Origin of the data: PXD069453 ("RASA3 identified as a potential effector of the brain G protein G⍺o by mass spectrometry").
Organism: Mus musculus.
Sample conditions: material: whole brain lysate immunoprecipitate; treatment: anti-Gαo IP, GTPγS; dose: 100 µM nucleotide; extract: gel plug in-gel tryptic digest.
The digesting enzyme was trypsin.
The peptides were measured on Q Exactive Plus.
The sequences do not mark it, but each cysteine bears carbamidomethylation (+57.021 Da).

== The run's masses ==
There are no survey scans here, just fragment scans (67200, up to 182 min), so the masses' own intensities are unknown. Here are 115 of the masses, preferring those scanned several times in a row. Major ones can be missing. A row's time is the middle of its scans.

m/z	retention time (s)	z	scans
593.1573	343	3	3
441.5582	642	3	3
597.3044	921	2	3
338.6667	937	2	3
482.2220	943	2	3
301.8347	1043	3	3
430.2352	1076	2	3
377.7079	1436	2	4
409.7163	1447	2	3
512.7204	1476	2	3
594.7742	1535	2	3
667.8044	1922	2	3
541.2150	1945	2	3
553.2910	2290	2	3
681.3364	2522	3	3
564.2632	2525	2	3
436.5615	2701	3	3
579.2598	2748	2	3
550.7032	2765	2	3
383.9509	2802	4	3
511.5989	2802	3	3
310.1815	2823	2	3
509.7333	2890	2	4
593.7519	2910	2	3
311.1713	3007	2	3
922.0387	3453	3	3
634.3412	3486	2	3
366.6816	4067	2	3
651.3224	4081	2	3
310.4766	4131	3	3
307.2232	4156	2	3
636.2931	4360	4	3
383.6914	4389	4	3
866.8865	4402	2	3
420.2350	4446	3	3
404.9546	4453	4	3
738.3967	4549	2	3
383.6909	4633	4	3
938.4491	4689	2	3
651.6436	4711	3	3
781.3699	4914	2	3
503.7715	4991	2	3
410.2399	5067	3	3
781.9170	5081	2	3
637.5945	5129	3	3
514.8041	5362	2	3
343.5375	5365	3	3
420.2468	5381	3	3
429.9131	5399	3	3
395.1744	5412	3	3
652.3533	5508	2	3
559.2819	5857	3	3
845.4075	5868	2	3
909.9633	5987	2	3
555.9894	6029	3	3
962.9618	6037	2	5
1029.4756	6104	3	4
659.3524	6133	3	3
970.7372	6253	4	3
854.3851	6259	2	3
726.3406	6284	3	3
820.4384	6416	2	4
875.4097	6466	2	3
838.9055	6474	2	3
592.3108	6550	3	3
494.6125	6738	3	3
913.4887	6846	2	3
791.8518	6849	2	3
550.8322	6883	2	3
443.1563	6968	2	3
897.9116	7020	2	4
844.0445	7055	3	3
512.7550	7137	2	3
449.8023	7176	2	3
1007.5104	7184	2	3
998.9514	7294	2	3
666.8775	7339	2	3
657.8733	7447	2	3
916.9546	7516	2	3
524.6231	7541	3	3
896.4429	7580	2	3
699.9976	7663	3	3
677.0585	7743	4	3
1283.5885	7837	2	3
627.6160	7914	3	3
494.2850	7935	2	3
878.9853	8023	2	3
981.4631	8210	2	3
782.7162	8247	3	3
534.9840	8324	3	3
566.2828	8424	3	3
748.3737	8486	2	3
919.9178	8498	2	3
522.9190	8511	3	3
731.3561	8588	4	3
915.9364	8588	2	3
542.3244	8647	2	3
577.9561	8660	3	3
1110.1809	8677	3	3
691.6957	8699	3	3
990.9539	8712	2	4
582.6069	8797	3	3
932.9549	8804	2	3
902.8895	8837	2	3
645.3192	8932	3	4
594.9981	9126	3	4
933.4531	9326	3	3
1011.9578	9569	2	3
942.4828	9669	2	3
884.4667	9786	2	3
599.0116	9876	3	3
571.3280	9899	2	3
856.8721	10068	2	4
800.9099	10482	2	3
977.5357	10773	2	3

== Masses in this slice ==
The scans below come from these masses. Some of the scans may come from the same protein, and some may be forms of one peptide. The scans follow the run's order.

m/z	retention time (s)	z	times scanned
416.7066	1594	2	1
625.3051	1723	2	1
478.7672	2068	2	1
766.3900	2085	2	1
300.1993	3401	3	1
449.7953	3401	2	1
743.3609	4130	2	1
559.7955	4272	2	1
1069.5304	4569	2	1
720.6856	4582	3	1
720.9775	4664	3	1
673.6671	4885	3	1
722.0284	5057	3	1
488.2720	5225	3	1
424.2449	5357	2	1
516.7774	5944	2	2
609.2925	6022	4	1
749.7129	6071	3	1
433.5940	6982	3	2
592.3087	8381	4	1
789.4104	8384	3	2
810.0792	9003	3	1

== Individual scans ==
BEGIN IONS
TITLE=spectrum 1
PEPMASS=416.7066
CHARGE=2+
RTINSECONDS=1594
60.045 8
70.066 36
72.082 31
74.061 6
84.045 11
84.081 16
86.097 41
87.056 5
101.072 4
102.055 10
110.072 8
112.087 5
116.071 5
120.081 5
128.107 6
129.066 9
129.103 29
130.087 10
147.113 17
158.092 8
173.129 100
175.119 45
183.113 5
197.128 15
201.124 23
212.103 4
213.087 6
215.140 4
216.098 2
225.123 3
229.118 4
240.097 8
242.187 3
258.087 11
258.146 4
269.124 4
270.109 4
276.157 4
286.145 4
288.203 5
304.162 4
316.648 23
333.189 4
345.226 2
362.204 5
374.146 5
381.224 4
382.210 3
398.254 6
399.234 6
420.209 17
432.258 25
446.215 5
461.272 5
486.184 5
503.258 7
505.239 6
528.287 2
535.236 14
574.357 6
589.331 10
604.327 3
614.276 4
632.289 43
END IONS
Peaks accounted for: 147.113 y1 +K | 276.157 y2 +E | 420.209 y4 +GS | 535.236 y5 +D | 632.289 y6 +P | 316.648 y6++ | 201.124 b2 +SI | 129.103 y1-H2O | 130.087 y1-NH3 | 258.146 y2-H2O | 614.276 y6-H2O | 183.113 b2-H2O | 60.045 a1 | 173.129 a2 | 213.087 internal-PD | 270.109 internal-PDG | 486.184 internal-PDGSE | 70.066 Imm-P | 84.045 Imm-E-H2O | 84.081 Imm-K-NH3 | 86.097 Imm-L/I | 102.055 Imm-E
Likeliest peptide: SIPDGSEK
ID confidence: secure, 99%
Close rivals: nothing close

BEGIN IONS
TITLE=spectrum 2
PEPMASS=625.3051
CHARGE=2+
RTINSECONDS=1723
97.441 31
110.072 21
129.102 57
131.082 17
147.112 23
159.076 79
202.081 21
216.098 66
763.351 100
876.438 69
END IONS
Peaks accounted for: 147.112 y1 +K | 763.351 y8 | 876.438 y9 +L | 159.076 b2 +SA | 129.102 y1-H2O | 131.082 a2 | 216.098 internal-SQ
Likeliest peptide: SASQLSQTEGGGK
ID confidence: probable, 90%
Close rivals: nothing close

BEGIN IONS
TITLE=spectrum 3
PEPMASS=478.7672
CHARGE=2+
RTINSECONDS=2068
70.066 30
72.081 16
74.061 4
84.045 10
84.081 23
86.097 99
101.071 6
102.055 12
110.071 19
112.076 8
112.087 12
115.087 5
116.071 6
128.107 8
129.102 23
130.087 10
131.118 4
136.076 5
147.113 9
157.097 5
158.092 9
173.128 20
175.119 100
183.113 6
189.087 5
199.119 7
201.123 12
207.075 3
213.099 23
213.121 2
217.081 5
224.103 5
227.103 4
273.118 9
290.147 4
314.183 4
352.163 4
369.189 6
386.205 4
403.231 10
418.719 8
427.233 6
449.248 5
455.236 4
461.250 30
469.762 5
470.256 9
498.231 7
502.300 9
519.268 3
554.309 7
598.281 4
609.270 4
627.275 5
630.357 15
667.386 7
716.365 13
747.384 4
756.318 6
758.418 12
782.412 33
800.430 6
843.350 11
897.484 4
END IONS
Peaks accounted for: 175.119 y1 +R | 290.147 y2 +D | 403.231 y3 +L | 502.300 y4 +V | 630.357 y5 +Q | 758.418 y6 +Q | 199.119 b1 +[Acetyl]-R | 455.236 b3 +QQ | 554.309 b4 +V | 667.386 b5 +L | 782.412 b6 +D | 158.092 y1-NH3 | 273.118 y2-NH3 | 386.205 y3-NH3 | 469.762 p-H2O++ | 470.256 p-NH3++ | 72.081 Imm-V | 84.045 Imm-Q-NH3 | 86.097 Imm-L/I | 101.071 Imm-Q | 112.087 Imm-R-NH3
Likeliest peptide: [Acetyl]-RQQVLDR
ID confidence: favoured, 80%
Close rivals: none of these (outside chance, 20%)

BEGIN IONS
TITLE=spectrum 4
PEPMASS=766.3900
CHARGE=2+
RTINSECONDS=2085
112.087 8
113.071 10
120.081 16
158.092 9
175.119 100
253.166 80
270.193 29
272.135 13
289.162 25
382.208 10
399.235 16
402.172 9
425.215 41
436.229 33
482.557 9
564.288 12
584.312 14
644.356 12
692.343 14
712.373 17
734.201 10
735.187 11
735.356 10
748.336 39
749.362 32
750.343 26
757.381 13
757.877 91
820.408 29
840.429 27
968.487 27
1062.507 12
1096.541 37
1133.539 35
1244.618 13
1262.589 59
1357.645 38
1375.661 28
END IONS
Peaks accounted for: 175.119 y1 +R | 289.162 y2 +N | 436.229 y3 +F | 564.288 y4 +Q | 692.343 y5 +Q | 820.408 y6 +Q | 1062.507 y8 +NQ | 1133.539 y9 +A | 1262.589 y10 +E | 270.193 b2 +LR | 399.235 b3 +E | 584.312 b5 +AN | 712.373 b6 +Q | 840.429 b7 +Q | 968.487 b8 +Q | 1096.541 b9 +Q | 1357.645 b11 +FN | 158.092 y1-NH3 | 272.135 y2-NH3 | 253.166 b2-NH3 | 382.208 b3-NH3 | 757.381 p-H2O++ | 757.877 p-NH3++ | 112.087 Imm-R-NH3 | 120.081 Imm-F
Likeliest peptide: LREANQQQQFNR
ID confidence: secure, 99%
Close rivals: nothing close

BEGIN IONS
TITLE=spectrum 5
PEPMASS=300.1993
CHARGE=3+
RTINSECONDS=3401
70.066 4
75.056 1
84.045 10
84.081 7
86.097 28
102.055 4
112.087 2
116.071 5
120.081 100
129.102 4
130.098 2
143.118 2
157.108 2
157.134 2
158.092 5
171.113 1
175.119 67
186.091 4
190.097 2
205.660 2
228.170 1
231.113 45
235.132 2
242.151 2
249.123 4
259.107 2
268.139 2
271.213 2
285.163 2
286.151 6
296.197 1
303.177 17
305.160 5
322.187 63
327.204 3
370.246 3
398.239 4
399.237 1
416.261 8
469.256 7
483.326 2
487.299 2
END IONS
Peaks accounted for: 175.119 y1 +R | 303.177 y2 +Q | 416.261 y3 +L | 487.299 y4 +A | 483.326 b5 | 157.108 y1-H2O | 158.092 y1-NH3 | 286.151 y2-NH3 | 399.237 y3-NH3 | 271.213 a3 | 242.151 internal-GLA | 370.246 internal-KGLA | 84.045 Imm-Q-NH3 | 84.081 Imm-K-NH3 | 86.097 Imm-L/I | 112.087 Imm-R-NH3
Likeliest peptide: LKGLALQR
ID confidence: secure, 98%
Close rivals: nothing close

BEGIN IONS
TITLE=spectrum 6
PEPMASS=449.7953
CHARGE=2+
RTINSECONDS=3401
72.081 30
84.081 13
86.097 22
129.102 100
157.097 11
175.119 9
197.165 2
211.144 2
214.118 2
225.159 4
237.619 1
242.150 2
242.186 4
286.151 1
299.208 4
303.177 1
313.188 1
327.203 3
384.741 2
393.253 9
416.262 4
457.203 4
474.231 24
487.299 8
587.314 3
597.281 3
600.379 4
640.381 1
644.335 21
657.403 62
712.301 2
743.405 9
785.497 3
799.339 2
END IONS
The same neutral mass as scan 5, at another charge and at about the same time. Recurring here: that scan's y1, y2, y3 and y4.
Peaks accounted for: 175.119 y1 +R | 303.177 y2 +Q | 416.262 y3 +L | 487.299 y4 +A | 600.379 y5 +L | 657.403 y6 +G | 785.497 y7 +K | 393.253 y7++ | 242.186 b2 +LK | 299.208 b3 +G | 286.151 y2-NH3 | 640.381 y6-NH3 | 384.741 y7-NH3++ | 225.159 b2-NH3 | 242.150 internal-GLA | 313.188 internal-ALQ | 84.081 Imm-K-NH3 | 86.097 Imm-L/I
Likeliest peptide: LKGLALQR
ID confidence: secure, 99%
Close rivals: nothing close

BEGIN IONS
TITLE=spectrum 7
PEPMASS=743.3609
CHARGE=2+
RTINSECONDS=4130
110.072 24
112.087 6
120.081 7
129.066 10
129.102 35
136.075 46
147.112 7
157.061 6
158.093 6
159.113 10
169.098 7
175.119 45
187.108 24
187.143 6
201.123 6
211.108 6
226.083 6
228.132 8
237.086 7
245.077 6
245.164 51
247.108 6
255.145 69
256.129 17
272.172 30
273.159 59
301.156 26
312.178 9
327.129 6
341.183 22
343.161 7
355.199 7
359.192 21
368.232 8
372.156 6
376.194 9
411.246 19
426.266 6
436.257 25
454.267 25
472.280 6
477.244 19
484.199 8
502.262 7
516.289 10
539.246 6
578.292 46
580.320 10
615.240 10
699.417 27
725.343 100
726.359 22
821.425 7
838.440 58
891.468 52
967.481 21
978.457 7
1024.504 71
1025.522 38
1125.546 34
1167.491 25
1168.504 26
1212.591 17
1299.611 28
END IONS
Peaks accounted for: 175.119 y1 +R | 376.194 y3 +SN | 477.244 y4 +T | 578.292 y5 +T | 838.440 y7 +IF | 967.481 y8 +E | 1024.504 y9 +G | 1125.546 y10 +T | 1212.591 y11 +S | 1299.611 y12 +S | 187.108 b2 +VS | 158.093 y1-NH3 | 169.098 b2-H2O | 256.129 b3-H2O | 343.161 b4-H2O | 159.113 a2 | 112.087 Imm-R-NH3 | 120.081 Imm-F
Likeliest peptide: VSSSTGEIFTTSNR
ID confidence: secure, 99%
Close rivals: nothing close

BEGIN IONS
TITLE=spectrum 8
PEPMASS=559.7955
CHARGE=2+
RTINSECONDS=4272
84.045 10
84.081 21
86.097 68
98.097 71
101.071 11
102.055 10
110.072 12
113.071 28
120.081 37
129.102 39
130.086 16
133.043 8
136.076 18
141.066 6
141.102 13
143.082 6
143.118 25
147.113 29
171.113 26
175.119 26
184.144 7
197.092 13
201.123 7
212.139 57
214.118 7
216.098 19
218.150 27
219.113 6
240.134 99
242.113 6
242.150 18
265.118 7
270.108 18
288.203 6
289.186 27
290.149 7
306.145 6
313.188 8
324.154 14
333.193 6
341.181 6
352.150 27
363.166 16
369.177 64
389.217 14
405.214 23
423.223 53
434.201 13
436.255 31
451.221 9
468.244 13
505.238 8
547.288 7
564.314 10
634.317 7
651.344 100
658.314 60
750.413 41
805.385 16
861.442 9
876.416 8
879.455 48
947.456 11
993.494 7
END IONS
Peaks accounted for: 147.113 y1 +K | 218.150 y2 +A | 289.186 y3 +A | 436.255 y4 +F | 564.314 y5 +Q | 651.344 y6 +S | 750.413 y7 +V | 879.455 y8 +E | 993.494 y9 +N | 240.134 b2 +[Delta:H(2)C(2)]-VN | 369.177 b3 +E | 468.244 b4 +V | 129.102 y1-H2O | 130.086 y1-NH3 | 201.123 y2-NH3 | 547.288 y5-NH3 | 634.317 y6-NH3 | 861.442 y8-H2O | 352.150 b3-NH3 | 451.221 b4-NH3 | 98.097 a1 | 212.139 a2 | 341.181 a3 | 143.082 internal-AA | 216.098 internal-SQ | 219.113 internal-FA | 290.149 internal-FAA | 363.166 internal-SQF | 434.201 internal-SQFA | 84.045 Imm-E-H2O | 84.081 Imm-K-NH3 | 101.071 Imm-Q | 102.055 Imm-E | 120.081 Imm-F
Likeliest peptide: [Delta:H(2)C(2)]-VNEVSQFAAK
ID confidence: probable, 85%
Close rivals: none of these (outside chance, 15%)

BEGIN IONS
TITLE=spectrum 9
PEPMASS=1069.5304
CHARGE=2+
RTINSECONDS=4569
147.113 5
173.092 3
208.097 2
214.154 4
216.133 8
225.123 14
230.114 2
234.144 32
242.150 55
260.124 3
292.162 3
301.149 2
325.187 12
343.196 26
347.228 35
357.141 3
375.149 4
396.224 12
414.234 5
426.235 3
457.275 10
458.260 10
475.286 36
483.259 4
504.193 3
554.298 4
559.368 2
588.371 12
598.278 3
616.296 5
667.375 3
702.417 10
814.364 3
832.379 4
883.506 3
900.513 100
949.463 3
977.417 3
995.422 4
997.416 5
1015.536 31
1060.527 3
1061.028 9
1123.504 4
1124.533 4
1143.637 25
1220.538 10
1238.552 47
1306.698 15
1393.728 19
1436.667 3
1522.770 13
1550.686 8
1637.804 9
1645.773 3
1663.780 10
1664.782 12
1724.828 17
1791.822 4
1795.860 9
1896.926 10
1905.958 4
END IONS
Peaks accounted for: 147.113 y1 +K | 234.144 y2 +S | 347.228 y3 +L | 475.286 y4 +Q | 588.371 y5 +I | 702.417 y6 +N | 900.513 y8 +PT | 1015.536 y9 +D | 1143.637 y10 +K | 1306.698 y11 +Y | 1393.728 y12 +S | 1522.770 y13 +E | 1637.804 y14 +D | 1724.828 y15 +S | 1795.860 y16 +A | 1896.926 y17 +T | 242.150 b2 +LQ | 343.196 b3 +T | 414.234 b4 +A | 616.296 b6 +SD | 995.422 b9 +ESY | 1238.552 b11 +KD | 1550.686 b14 +PTN | 1663.780 b15 +I | 1791.822 b16 +Q | 216.133 y2-H2O | 457.275 y4-H2O | 458.260 y4-NH3 | 225.123 b2-NH3 | 325.187 b3-H2O | 396.224 b4-H2O | 483.259 b5-H2O | 598.278 b6-H2O | 814.364 b8-H2O | 977.417 b9-H2O | 1220.538 b11-H2O | 1645.773 b15-H2O | 214.154 a2 | 1060.527 p-H2O++ | 1061.028 p-NH3++ | 173.092 internal-TA | 230.114 internal-QT | 260.124 internal-TAS | 301.149 internal-QTA | 375.149 internal-TASD | 426.235 internal-PTNI | 667.375 internal-PTNIQL | 1664.782 b15 M+1
Likeliest peptide: LQTASDESYKDPTNIQLSK
ID confidence: secure, 99%
Close rivals: nothing close

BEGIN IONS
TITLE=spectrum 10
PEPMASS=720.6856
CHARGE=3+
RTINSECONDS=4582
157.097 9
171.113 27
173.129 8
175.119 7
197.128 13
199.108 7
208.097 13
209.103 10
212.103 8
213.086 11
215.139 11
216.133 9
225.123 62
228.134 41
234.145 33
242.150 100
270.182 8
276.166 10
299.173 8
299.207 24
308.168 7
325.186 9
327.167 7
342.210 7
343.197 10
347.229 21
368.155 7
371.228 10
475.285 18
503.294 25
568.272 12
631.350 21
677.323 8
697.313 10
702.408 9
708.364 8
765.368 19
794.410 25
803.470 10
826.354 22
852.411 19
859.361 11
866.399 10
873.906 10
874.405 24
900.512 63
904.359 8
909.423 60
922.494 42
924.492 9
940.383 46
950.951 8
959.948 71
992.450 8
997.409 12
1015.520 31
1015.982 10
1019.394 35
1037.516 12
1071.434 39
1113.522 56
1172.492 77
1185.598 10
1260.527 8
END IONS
Relative to scan 9, the neutral mass is about 21.99 Da heavier. Shared peaks include that scan's b2, b3, y2, y3, y4, y6 and y8. Shifted by that mass: that scan's b11 to 1260.527, y9 to 1037.516.
Peaks accounted for: 234.145 y2 +SK | 347.229 y3 +L | 475.285 y4 +Q | 702.408 y6 +NI | 803.470 y7 +T | 900.512 y8 +P | 1037.516 y9 +D[Cation:Na] | 708.364 y12++ +SYK | 873.906 y15++ +SDE | 909.423 y16++ +A | 959.948 y17++ +T | 242.150 b2 +LQ | 343.197 b3 +T | 1260.527 b11 | 216.133 y2-H2O | 950.951 y17-H2O++ | 225.123 b2-NH3 | 325.186 b3-H2O
Likeliest peptide: LQTASDESYKDPTNIQLSK plus a sodium ion in place of a proton (+21.982 Da), site not determined
ID confidence: probable, 90%
Close rivals: nothing close

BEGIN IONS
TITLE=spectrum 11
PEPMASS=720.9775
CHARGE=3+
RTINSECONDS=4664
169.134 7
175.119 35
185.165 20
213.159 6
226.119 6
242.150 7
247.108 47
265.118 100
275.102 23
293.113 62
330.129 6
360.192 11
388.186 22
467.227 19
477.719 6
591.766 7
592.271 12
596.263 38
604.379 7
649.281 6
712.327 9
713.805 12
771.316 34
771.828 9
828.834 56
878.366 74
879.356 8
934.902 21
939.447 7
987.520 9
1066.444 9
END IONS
Peaks accounted for: 175.119 y1 +R | 467.227 y3 +YE | 596.263 y4 +E | 477.719 y7++ +SRD | 591.766 y9++ +VE | 649.281 y10++ +D | 713.805 y11++ +E | 771.316 y12++ +D | 828.834 y13++ +D | 878.366 y14++ +V | 934.902 y15++ +I | 293.113 b2 +EY | 1066.444 y8-NH3 | 275.102 b2-H2O | 388.186 b3-H2O | 265.118 a2 | 185.165 internal-IV-CO | 213.159 internal-IV | 330.129 internal-VDD
Likeliest peptide: EYIVDDEDVESRDEYER
ID confidence: secure, 99%
Close rivals: nothing close

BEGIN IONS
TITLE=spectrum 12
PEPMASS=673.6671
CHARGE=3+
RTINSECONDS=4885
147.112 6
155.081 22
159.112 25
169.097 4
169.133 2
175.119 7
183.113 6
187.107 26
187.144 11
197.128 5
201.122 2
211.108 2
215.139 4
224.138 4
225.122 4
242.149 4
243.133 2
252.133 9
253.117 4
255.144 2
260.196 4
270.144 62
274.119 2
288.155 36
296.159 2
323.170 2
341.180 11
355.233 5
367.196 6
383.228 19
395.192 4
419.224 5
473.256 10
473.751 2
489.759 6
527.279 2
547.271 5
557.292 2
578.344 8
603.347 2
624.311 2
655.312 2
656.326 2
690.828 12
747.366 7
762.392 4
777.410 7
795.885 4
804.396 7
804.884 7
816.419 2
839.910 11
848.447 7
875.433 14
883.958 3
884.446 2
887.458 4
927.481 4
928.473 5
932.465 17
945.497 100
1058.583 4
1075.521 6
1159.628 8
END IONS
Peaks accounted for: 175.119 y1 +R | 578.344 y5 | 489.759 y8++ +ERD | 547.271 y9++ +D | 655.312 y11++ +TD | 690.828 y12++ +A | 747.366 y13++ +I | 804.396 y14++ +N | 839.910 y15++ +A | 875.433 y16++ +A | 932.465 y17++ +N | 270.144 b2 +[Acetyl]-IN | 341.180 b3 +A | 1075.521 y9-H2O | 795.885 y14-NH3++ | 252.133 b2-H2O | 253.117 b2-NH3 | 323.170 b3-H2O | 395.192 b4-NH3 | 242.149 a2
Likeliest peptide: [Acetyl]-INAANIATDDERDKFAGR
ID confidence: favoured, 65%
Close rivals: none of these (outside chance, 35%)

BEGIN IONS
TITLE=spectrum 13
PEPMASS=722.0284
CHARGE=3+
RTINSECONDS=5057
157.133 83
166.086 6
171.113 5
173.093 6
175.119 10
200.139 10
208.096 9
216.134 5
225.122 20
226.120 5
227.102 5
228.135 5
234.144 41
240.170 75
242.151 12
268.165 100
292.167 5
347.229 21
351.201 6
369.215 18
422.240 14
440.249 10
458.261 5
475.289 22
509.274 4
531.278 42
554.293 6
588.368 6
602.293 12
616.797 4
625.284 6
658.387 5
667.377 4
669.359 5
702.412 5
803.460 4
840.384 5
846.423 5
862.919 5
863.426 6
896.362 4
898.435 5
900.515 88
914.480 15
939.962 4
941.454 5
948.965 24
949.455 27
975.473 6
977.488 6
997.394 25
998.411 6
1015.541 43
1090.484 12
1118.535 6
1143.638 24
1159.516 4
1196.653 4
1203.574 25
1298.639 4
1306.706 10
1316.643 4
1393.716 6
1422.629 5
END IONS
Relative to scan 9, this peptide measures about 26.02 Da heavier. The peaks in common include scan 9's y4, y5, y6, y8, y9, y10, y11 and y12. Shifted by that mass: scan 9's b2 to 268.165, b3 to 369.215, b4 to 440.249.
Peaks accounted for: 234.144 y2 +SK | 347.229 y3 +L | 475.289 y4 +Q | 588.368 y5 +I | 702.412 y6 +N | 803.460 y7 +T | 900.515 y8 +P | 1015.541 y9 +D | 1143.638 y10 +K | 1306.706 y11 +Y | 1393.716 y12 +S | 862.919 y15++ +SDE | 898.435 y16++ +A | 948.965 y17++ +T | 268.165 b2 +[Delta:H(2)C(2)]-LQ | 369.215 b3 +T | 440.249 b4 +A | 216.134 y2-H2O | 458.261 y4-NH3 | 939.962 y17-H2O++ | 351.201 b3-H2O | 422.240 b4-H2O | 509.274 b5-H2O | 625.284 b6-NH3 | 840.384 b8-H2O | 240.170 a2 | 173.093 internal-TA | 200.139 internal-NI-CO | 228.135 internal-NI | 242.151 internal-IQ | 292.167 internal-YK | 554.293 internal-PTNIQ | 667.377 internal-PTNIQL | 863.426 y15++ M+1
Likeliest peptide: [Delta:H(2)C(2)]-LQTASDESYKDPTNIQLSK
ID confidence: probable, 85%
Close rivals: none of these (outside chance, 15%)

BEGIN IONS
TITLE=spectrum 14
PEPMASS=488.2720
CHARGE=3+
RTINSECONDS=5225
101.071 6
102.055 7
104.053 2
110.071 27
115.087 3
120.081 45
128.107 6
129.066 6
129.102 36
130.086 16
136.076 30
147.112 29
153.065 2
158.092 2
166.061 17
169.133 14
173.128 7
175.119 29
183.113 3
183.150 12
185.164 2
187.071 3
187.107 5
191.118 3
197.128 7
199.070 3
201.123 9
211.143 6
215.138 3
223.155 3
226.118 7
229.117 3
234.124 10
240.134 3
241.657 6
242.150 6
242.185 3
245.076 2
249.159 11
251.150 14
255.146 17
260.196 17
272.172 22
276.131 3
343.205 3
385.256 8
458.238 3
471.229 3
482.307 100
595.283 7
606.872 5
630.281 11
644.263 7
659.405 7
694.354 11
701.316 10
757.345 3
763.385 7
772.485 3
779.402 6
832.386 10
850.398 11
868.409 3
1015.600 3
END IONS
Peaks accounted for: 175.119 y1 +R | 272.172 y2 +P | 385.256 y3 +L | 482.307 y4 +P | 241.657 y4++ | 242.150 b2 +LQ | 595.283 b5 +THD | 694.354 b6 +V | 868.409 b8 +SS | 158.092 y1-NH3 | 255.146 y2-NH3 | 850.398 b8-H2O | 101.071 Imm-Q | 110.071 Imm-H
Likeliest peptide: LQTHDVSSLPLPR
ID confidence: secure, 99%
Close rivals: nothing close

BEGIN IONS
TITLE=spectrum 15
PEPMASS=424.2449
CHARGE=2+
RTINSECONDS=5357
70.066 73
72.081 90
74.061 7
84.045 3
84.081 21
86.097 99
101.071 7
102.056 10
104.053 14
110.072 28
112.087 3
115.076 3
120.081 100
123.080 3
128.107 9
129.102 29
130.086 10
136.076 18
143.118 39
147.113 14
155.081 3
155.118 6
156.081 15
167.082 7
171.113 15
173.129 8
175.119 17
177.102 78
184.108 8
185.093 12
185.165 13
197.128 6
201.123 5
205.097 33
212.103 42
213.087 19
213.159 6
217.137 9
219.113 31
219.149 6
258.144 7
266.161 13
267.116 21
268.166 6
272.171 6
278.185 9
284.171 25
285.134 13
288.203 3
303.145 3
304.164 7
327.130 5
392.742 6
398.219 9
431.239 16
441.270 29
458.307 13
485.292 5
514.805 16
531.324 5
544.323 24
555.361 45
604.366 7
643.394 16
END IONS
Peaks accounted for: 147.113 y1 +K | 284.171 y2 +H | 431.239 y3 +F | 544.323 y4 +L | 643.394 y5 +V | 205.097 b2 +GF | 304.164 b3 +V | 129.102 y1-H2O | 130.086 y1-NH3 | 266.161 y2-H2O | 177.102 a2 | 185.165 internal-VL-CO | 213.159 internal-VL | 285.134 internal-FH | 398.219 internal-LFH | 72.081 Imm-V | 84.081 Imm-K-NH3 | 86.097 Imm-L/I | 110.072 Imm-H | 120.081 Imm-F
Likeliest peptide: GFVLFHK
ID confidence: probable, 95%
Close rivals: nothing close

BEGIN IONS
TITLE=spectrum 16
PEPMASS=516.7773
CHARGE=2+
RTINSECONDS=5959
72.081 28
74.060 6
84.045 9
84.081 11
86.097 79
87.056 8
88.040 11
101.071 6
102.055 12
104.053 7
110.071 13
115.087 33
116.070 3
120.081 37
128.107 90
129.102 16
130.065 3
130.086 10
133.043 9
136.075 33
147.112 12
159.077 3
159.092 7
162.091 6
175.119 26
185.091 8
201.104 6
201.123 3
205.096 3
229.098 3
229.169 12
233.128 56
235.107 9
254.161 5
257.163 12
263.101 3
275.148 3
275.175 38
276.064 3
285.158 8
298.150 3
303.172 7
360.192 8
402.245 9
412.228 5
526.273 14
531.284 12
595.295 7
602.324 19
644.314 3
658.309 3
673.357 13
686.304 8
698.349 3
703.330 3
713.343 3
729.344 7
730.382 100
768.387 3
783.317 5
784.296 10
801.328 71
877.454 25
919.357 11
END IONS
Peaks accounted for: 175.119 y1 +R | 402.245 y3 +VQ | 531.284 y4 +E | 602.324 y5 +A | 673.357 y6 +A | 877.454 y8 +FG | 303.172 b2 +[Acetyl]-LF | 360.192 b3 +G | 730.382 b7 | 285.158 b2-H2O | 128.107 a1 | 275.175 a2 | 205.096 internal-FG | 72.081 Imm-V | 84.045 Imm-E-H2O | 86.097 Imm-L/I | 101.071 Imm-Q | 102.055 Imm-E | 120.081 Imm-F
Likeliest peptide: [Acetyl]-LFGAAEVQR
ID confidence: probable, 85%
Close rivals: none of these (outside chance, 15%)

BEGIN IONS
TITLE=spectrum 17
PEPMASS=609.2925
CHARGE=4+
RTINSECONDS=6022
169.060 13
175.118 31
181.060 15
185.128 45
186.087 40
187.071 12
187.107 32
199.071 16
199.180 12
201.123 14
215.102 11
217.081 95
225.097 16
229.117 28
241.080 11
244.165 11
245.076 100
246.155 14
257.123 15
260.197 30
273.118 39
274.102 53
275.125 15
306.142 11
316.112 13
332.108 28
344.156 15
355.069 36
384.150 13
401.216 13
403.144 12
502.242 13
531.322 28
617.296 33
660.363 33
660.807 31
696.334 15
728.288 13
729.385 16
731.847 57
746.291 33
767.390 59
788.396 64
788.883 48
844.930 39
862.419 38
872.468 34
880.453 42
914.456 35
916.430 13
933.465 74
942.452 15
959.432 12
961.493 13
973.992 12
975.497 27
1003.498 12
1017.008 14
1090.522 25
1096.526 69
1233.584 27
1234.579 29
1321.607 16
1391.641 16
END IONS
Peaks accounted for: 531.322 y4 | 660.363 y5 +E | 862.419 y7 +SD | 933.465 y8 +A | 1096.526 y9 +Y | 1233.584 y10 +H | 617.296 y10++ | 660.807 y11++ +S | 1391.641 y12 +A | 696.334 y12++ | 731.847 y13++ +A | 788.396 y14++ +L | 844.930 y15++ +L | 880.453 y16++ +A | 274.102 b3 +SAD | 403.144 b4 +E | 746.291 b8 | 916.430 y8-NH3 | 728.288 b8-H2O | 1321.607 b14-NH3 | 257.123 internal-GQA | 273.118 internal-SGQ | 316.112 internal-ADE | 332.108 internal-DES | 344.156 internal-SGQA | 1234.579 y10 M+1
Likeliest peptide: SADESGQALLAASHYASDEVREK
ID confidence: secure, 99%
Close rivals: nothing close

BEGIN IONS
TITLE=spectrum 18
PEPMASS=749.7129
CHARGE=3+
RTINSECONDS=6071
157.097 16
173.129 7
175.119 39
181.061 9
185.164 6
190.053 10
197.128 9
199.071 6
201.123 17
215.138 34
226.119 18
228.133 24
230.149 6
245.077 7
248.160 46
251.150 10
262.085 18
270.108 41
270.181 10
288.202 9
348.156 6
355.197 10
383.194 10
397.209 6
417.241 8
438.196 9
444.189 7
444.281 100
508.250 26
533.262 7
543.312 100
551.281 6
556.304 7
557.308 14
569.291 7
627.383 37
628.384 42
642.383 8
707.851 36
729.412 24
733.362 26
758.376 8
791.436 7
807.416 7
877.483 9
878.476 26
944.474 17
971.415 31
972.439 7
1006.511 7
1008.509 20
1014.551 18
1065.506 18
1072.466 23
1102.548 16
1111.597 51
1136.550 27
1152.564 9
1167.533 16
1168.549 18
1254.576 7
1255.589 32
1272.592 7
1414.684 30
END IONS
Peaks accounted for: 543.312 y5 | 642.383 y6 +V | 729.412 y7 +S | 1014.551 y10 +GDL | 1111.597 y11 +P | 556.304 y11++ | 251.150 b2 +LH | 508.250 b4 +EQ | 733.362 b6 +PQ | 1065.506 b9 +FQG | 533.262 b9++ | 1136.550 b10 +A | 226.119 internal-GAP | 270.108 internal-PGD | 355.197 internal-SVPA | 383.194 internal-PGDL | 397.209 internal-PAVE | 569.291 internal-PGDLSV
Likeliest peptide: LHEQPQFQGAPGDLSVPAVEK
ID confidence: probable, 90%
Close rivals: nothing close

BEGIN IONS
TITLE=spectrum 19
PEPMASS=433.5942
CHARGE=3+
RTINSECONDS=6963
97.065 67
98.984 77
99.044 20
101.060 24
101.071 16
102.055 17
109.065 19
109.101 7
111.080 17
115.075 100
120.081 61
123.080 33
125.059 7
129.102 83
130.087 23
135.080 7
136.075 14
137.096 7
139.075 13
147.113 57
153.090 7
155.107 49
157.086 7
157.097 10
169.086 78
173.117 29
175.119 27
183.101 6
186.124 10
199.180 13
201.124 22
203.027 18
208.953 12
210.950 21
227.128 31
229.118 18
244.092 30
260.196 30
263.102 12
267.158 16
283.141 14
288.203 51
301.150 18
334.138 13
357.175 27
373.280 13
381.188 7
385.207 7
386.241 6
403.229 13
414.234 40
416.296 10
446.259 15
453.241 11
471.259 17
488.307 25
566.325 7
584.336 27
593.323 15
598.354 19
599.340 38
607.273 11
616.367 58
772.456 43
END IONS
Peaks accounted for: 147.113 y1 +K | 260.196 y2 +L | 373.280 y3 +L | 488.307 y4 +N[Deamidated] | 616.367 y5 +Q | 772.456 y7 +GV | 186.124 b2 +GK | 301.150 b3 +D | 414.234 b4 +L | 584.336 b6 +IG | 129.102 y1-H2O | 130.087 y1-NH3 | 599.340 y5-NH3 | 283.141 b3-H2O | 566.325 b6-H2O | 386.241 a4 | 357.175 internal-QN[Deamidated]L | 101.071 Imm-Q
Likeliest peptide: GKDLIGVQN[Deamidated]LLK
ID confidence: secure, 98%
Close rivals: nothing close

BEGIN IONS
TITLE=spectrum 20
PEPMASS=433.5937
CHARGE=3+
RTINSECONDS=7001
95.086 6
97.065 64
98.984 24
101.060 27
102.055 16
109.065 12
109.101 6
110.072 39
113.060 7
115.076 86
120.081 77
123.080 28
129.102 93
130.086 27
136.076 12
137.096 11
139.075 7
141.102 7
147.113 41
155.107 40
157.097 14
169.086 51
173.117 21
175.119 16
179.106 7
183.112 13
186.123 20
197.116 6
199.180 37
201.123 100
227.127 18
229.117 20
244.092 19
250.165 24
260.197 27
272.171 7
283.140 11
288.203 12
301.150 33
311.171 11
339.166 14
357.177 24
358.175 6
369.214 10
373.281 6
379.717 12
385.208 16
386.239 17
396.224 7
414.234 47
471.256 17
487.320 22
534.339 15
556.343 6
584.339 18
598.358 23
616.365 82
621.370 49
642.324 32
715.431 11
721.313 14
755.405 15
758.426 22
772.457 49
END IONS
Same precursor as scan 19. A modification may sit on another residue here, which would move the fragments between the two sites. Recurring here: that scan's b3, b4, b6, y1, y2, y3, y5 and y7.
Peaks accounted for: 147.113 y1 +K | 260.197 y2 +L | 373.281 y3 +L | 487.320 y4 +N | 616.365 y5 +Q[Deamidated] | 715.431 y6 +V | 772.457 y7 +G | 621.370 y11++ | 186.123 b2 +GK | 301.150 b3 +D | 414.234 b4 +L | 584.339 b6 +IG | 129.102 y1-H2O | 130.086 y1-NH3 | 283.140 b3-H2O | 396.224 b4-H2O | 386.239 a4 | 556.343 a6 | 357.177 internal-Q[Deamidated]NL
Likeliest peptide: GKDLIGVQ[Deamidated]NLLK
ID confidence: probable, 95%
Close rivals: nothing close

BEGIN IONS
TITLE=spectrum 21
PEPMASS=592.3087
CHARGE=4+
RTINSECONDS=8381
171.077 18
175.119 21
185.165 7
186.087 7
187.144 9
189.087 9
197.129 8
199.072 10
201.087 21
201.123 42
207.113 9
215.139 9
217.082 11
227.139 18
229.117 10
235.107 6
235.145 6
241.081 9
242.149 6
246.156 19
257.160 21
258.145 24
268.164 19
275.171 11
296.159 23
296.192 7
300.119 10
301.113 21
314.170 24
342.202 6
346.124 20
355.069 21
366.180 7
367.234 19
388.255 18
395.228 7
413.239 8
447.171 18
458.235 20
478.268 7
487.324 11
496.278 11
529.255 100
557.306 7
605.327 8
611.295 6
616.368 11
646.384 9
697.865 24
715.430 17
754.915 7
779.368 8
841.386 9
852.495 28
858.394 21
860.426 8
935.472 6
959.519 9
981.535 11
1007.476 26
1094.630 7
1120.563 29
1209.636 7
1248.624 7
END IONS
Peaks accounted for: 275.171 y2 +QK | 388.255 y3 +L | 487.324 y4 +V | 616.368 y5 +E | 715.430 y6 +V | 852.495 y7 +H | 981.535 y8 +E | 1209.636 y10 +DL | 605.327 y10++ | 697.865 y12++ +GQ | 201.087 b2 +EA | 314.170 b3 +I | 413.239 b4 +V | 257.160 y2-H2O | 258.145 y2-NH3 | 296.159 b3-H2O | 395.228 b4-H2O | 496.278 b5-H2O | 841.386 b8-H2O | 301.113 internal-GQD | 342.202 internal-EVL | 346.124 internal-SEE | 366.180 internal-EHV | 447.171 internal-TSEE
Likeliest peptide: EAIVTSEELGQDLEHVEVLQK
ID confidence: secure, 99%
Close rivals: nothing close

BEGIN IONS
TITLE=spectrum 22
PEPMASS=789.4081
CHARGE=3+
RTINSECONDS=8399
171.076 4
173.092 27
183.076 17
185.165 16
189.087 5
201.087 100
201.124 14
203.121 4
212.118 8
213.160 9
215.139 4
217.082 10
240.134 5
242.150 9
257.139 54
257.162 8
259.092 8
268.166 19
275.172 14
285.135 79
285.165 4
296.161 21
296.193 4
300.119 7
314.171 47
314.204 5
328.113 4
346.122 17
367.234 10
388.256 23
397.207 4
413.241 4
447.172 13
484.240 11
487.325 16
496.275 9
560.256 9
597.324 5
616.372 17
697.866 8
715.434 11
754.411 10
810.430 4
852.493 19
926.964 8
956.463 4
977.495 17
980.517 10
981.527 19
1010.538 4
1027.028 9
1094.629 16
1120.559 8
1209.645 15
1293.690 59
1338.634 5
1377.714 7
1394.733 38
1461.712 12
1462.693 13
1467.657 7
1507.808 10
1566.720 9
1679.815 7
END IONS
The same neutral mass as scan 21, at another charge and at about the same time. Shared peaks include that scan's y3, y4, y5, y6, y7, y8, y10 and y12++.
Peaks accounted for: 275.172 y2 +QK | 388.256 y3 +L | 487.325 y4 +V | 616.372 y5 +E | 715.434 y6 +V | 852.493 y7 +H | 981.527 y8 +E | 1094.629 y9 +L | 1209.645 y10 +D | 1394.733 y12 +GQ | 697.866 y12++ | 1507.808 y13 +L | 754.411 y13++ | 926.964 y16++ +SEE | 977.495 y17++ +T | 1027.028 y18++ +V | 201.087 b2 +EA | 314.171 b3 +I | 413.241 b4 +V | 257.162 y2-H2O | 1377.714 y12-NH3 | 810.430 y14-NH3++ | 183.076 b2-H2O | 296.161 b3-H2O | 496.275 b5-H2O | 173.092 a2 | 171.076 internal-TS-H2O | 185.165 internal-IV-CO | 189.087 internal-TS | 201.124 internal-VT | 213.160 internal-IV | 217.082 internal-SE | 242.150 internal-LQ | 259.092 internal-EE | 447.172 internal-TSEE
Likeliest peptide: EAIVTSEELGQDLEHVEVLQK
ID confidence: secure, 99%
Close rivals: nothing close

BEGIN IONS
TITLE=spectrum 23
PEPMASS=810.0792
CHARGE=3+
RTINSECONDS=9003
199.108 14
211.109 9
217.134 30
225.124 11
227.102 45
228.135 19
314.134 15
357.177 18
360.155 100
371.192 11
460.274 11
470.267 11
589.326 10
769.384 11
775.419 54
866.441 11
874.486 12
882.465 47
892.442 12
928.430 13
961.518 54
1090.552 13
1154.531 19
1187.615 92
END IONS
Peaks accounted for: 460.274 y4 | 589.326 y5 +E | 775.419 y7 +SV | 874.486 y8 +V | 961.518 y9 +S | 1090.552 y10 +E | 1187.615 y11 +P | 228.135 b2 +VQ | 357.177 b3 +E | 470.267 b4 +L | 769.384 b7 +QGN | 882.465 b8 +L | 211.109 b2-NH3 | 199.108 internal-PE-CO | 227.102 internal-PE | 314.134 internal-PES | 360.155 internal-PFD | 371.192 internal-QEL
Likeliest peptide: VQELQGNLPFDPESVSVEEALK
ID confidence: secure, 99%
Close rivals: nothing close

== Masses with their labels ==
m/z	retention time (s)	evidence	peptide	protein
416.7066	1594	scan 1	SIPDGSEK	Hk1
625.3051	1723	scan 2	SASQLSQTEGGGK	Rims2
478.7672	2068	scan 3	[Acetyl]-RQQVLDR (uncertain)	Sptan1, if the peptide is right
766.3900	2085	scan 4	LREANQQQQFNR	Sptan1
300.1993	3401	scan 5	LKGLALQR	Sptan1
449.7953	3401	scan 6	LKGLALQR	Sptan1
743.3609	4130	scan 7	VSSSTGEIFTTSNR	Pcdh9
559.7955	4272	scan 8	[Delta:H(2)C(2)]-VNEVSQFAAK	Sptan1
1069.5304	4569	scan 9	LQTASDESYKDPTNIQLSK	a variant or close relative of Sptan1
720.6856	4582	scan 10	LQTASDESYKDPTNIQLSK with a sodium ion in place of a proton (+21.982 Da) (unlocalised)	a variant or close relative of Sptan1
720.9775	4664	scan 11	EYIVDDEDVESRDEYER	Rims2
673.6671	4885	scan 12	[Acetyl]-INAANIATDDERDKFAGR (uncertain)	Atp1b2, if the peptide is right
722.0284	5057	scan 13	[Delta:H(2)C(2)]-LQTASDESYKDPTNIQLSK	a variant or close relative of Sptan1
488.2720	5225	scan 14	LQTHDVSSLPLPR	Rims2
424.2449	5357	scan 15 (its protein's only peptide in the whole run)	GFVLFHK	Ntrk2 (rests on one peptide)
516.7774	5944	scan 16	[Acetyl]-LFGAAEVQR	Sptan1
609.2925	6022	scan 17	SADESGQALLAASHYASDEVREK	Sptan1
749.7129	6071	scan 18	LHEQPQFQGAPGDLSVPAVEK	Rims2
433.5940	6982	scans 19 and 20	GKDLIGVQN[Deamidated]LLK	Sptan1
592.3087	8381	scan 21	EAIVTSEELGQDLEHVEVLQK	Sptan1
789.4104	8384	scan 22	EAIVTSEELGQDLEHVEVLQK	Sptan1
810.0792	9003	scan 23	VQELQGNLPFDPESVSVEEALK	Elp1

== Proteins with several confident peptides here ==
- Scans 2, 11, 14 and 18: 4 peptides of Regulating synaptic membrane exocytosis protein 2 (Rims2, Q9EQZ7). These scans cover residues 223-243, 346-362, 939-951 and 1285-1297 of its 1530 residues.
- Scans 4, 5, 6, 8, 9, 10, 13, 16, 17, 19, 20, 21 and 22: 8 peptides of Spectrin alpha chain, non-erythrocytic 1 (Sptan1, P16546) or of its close relatives. Scan 3 may belong here too.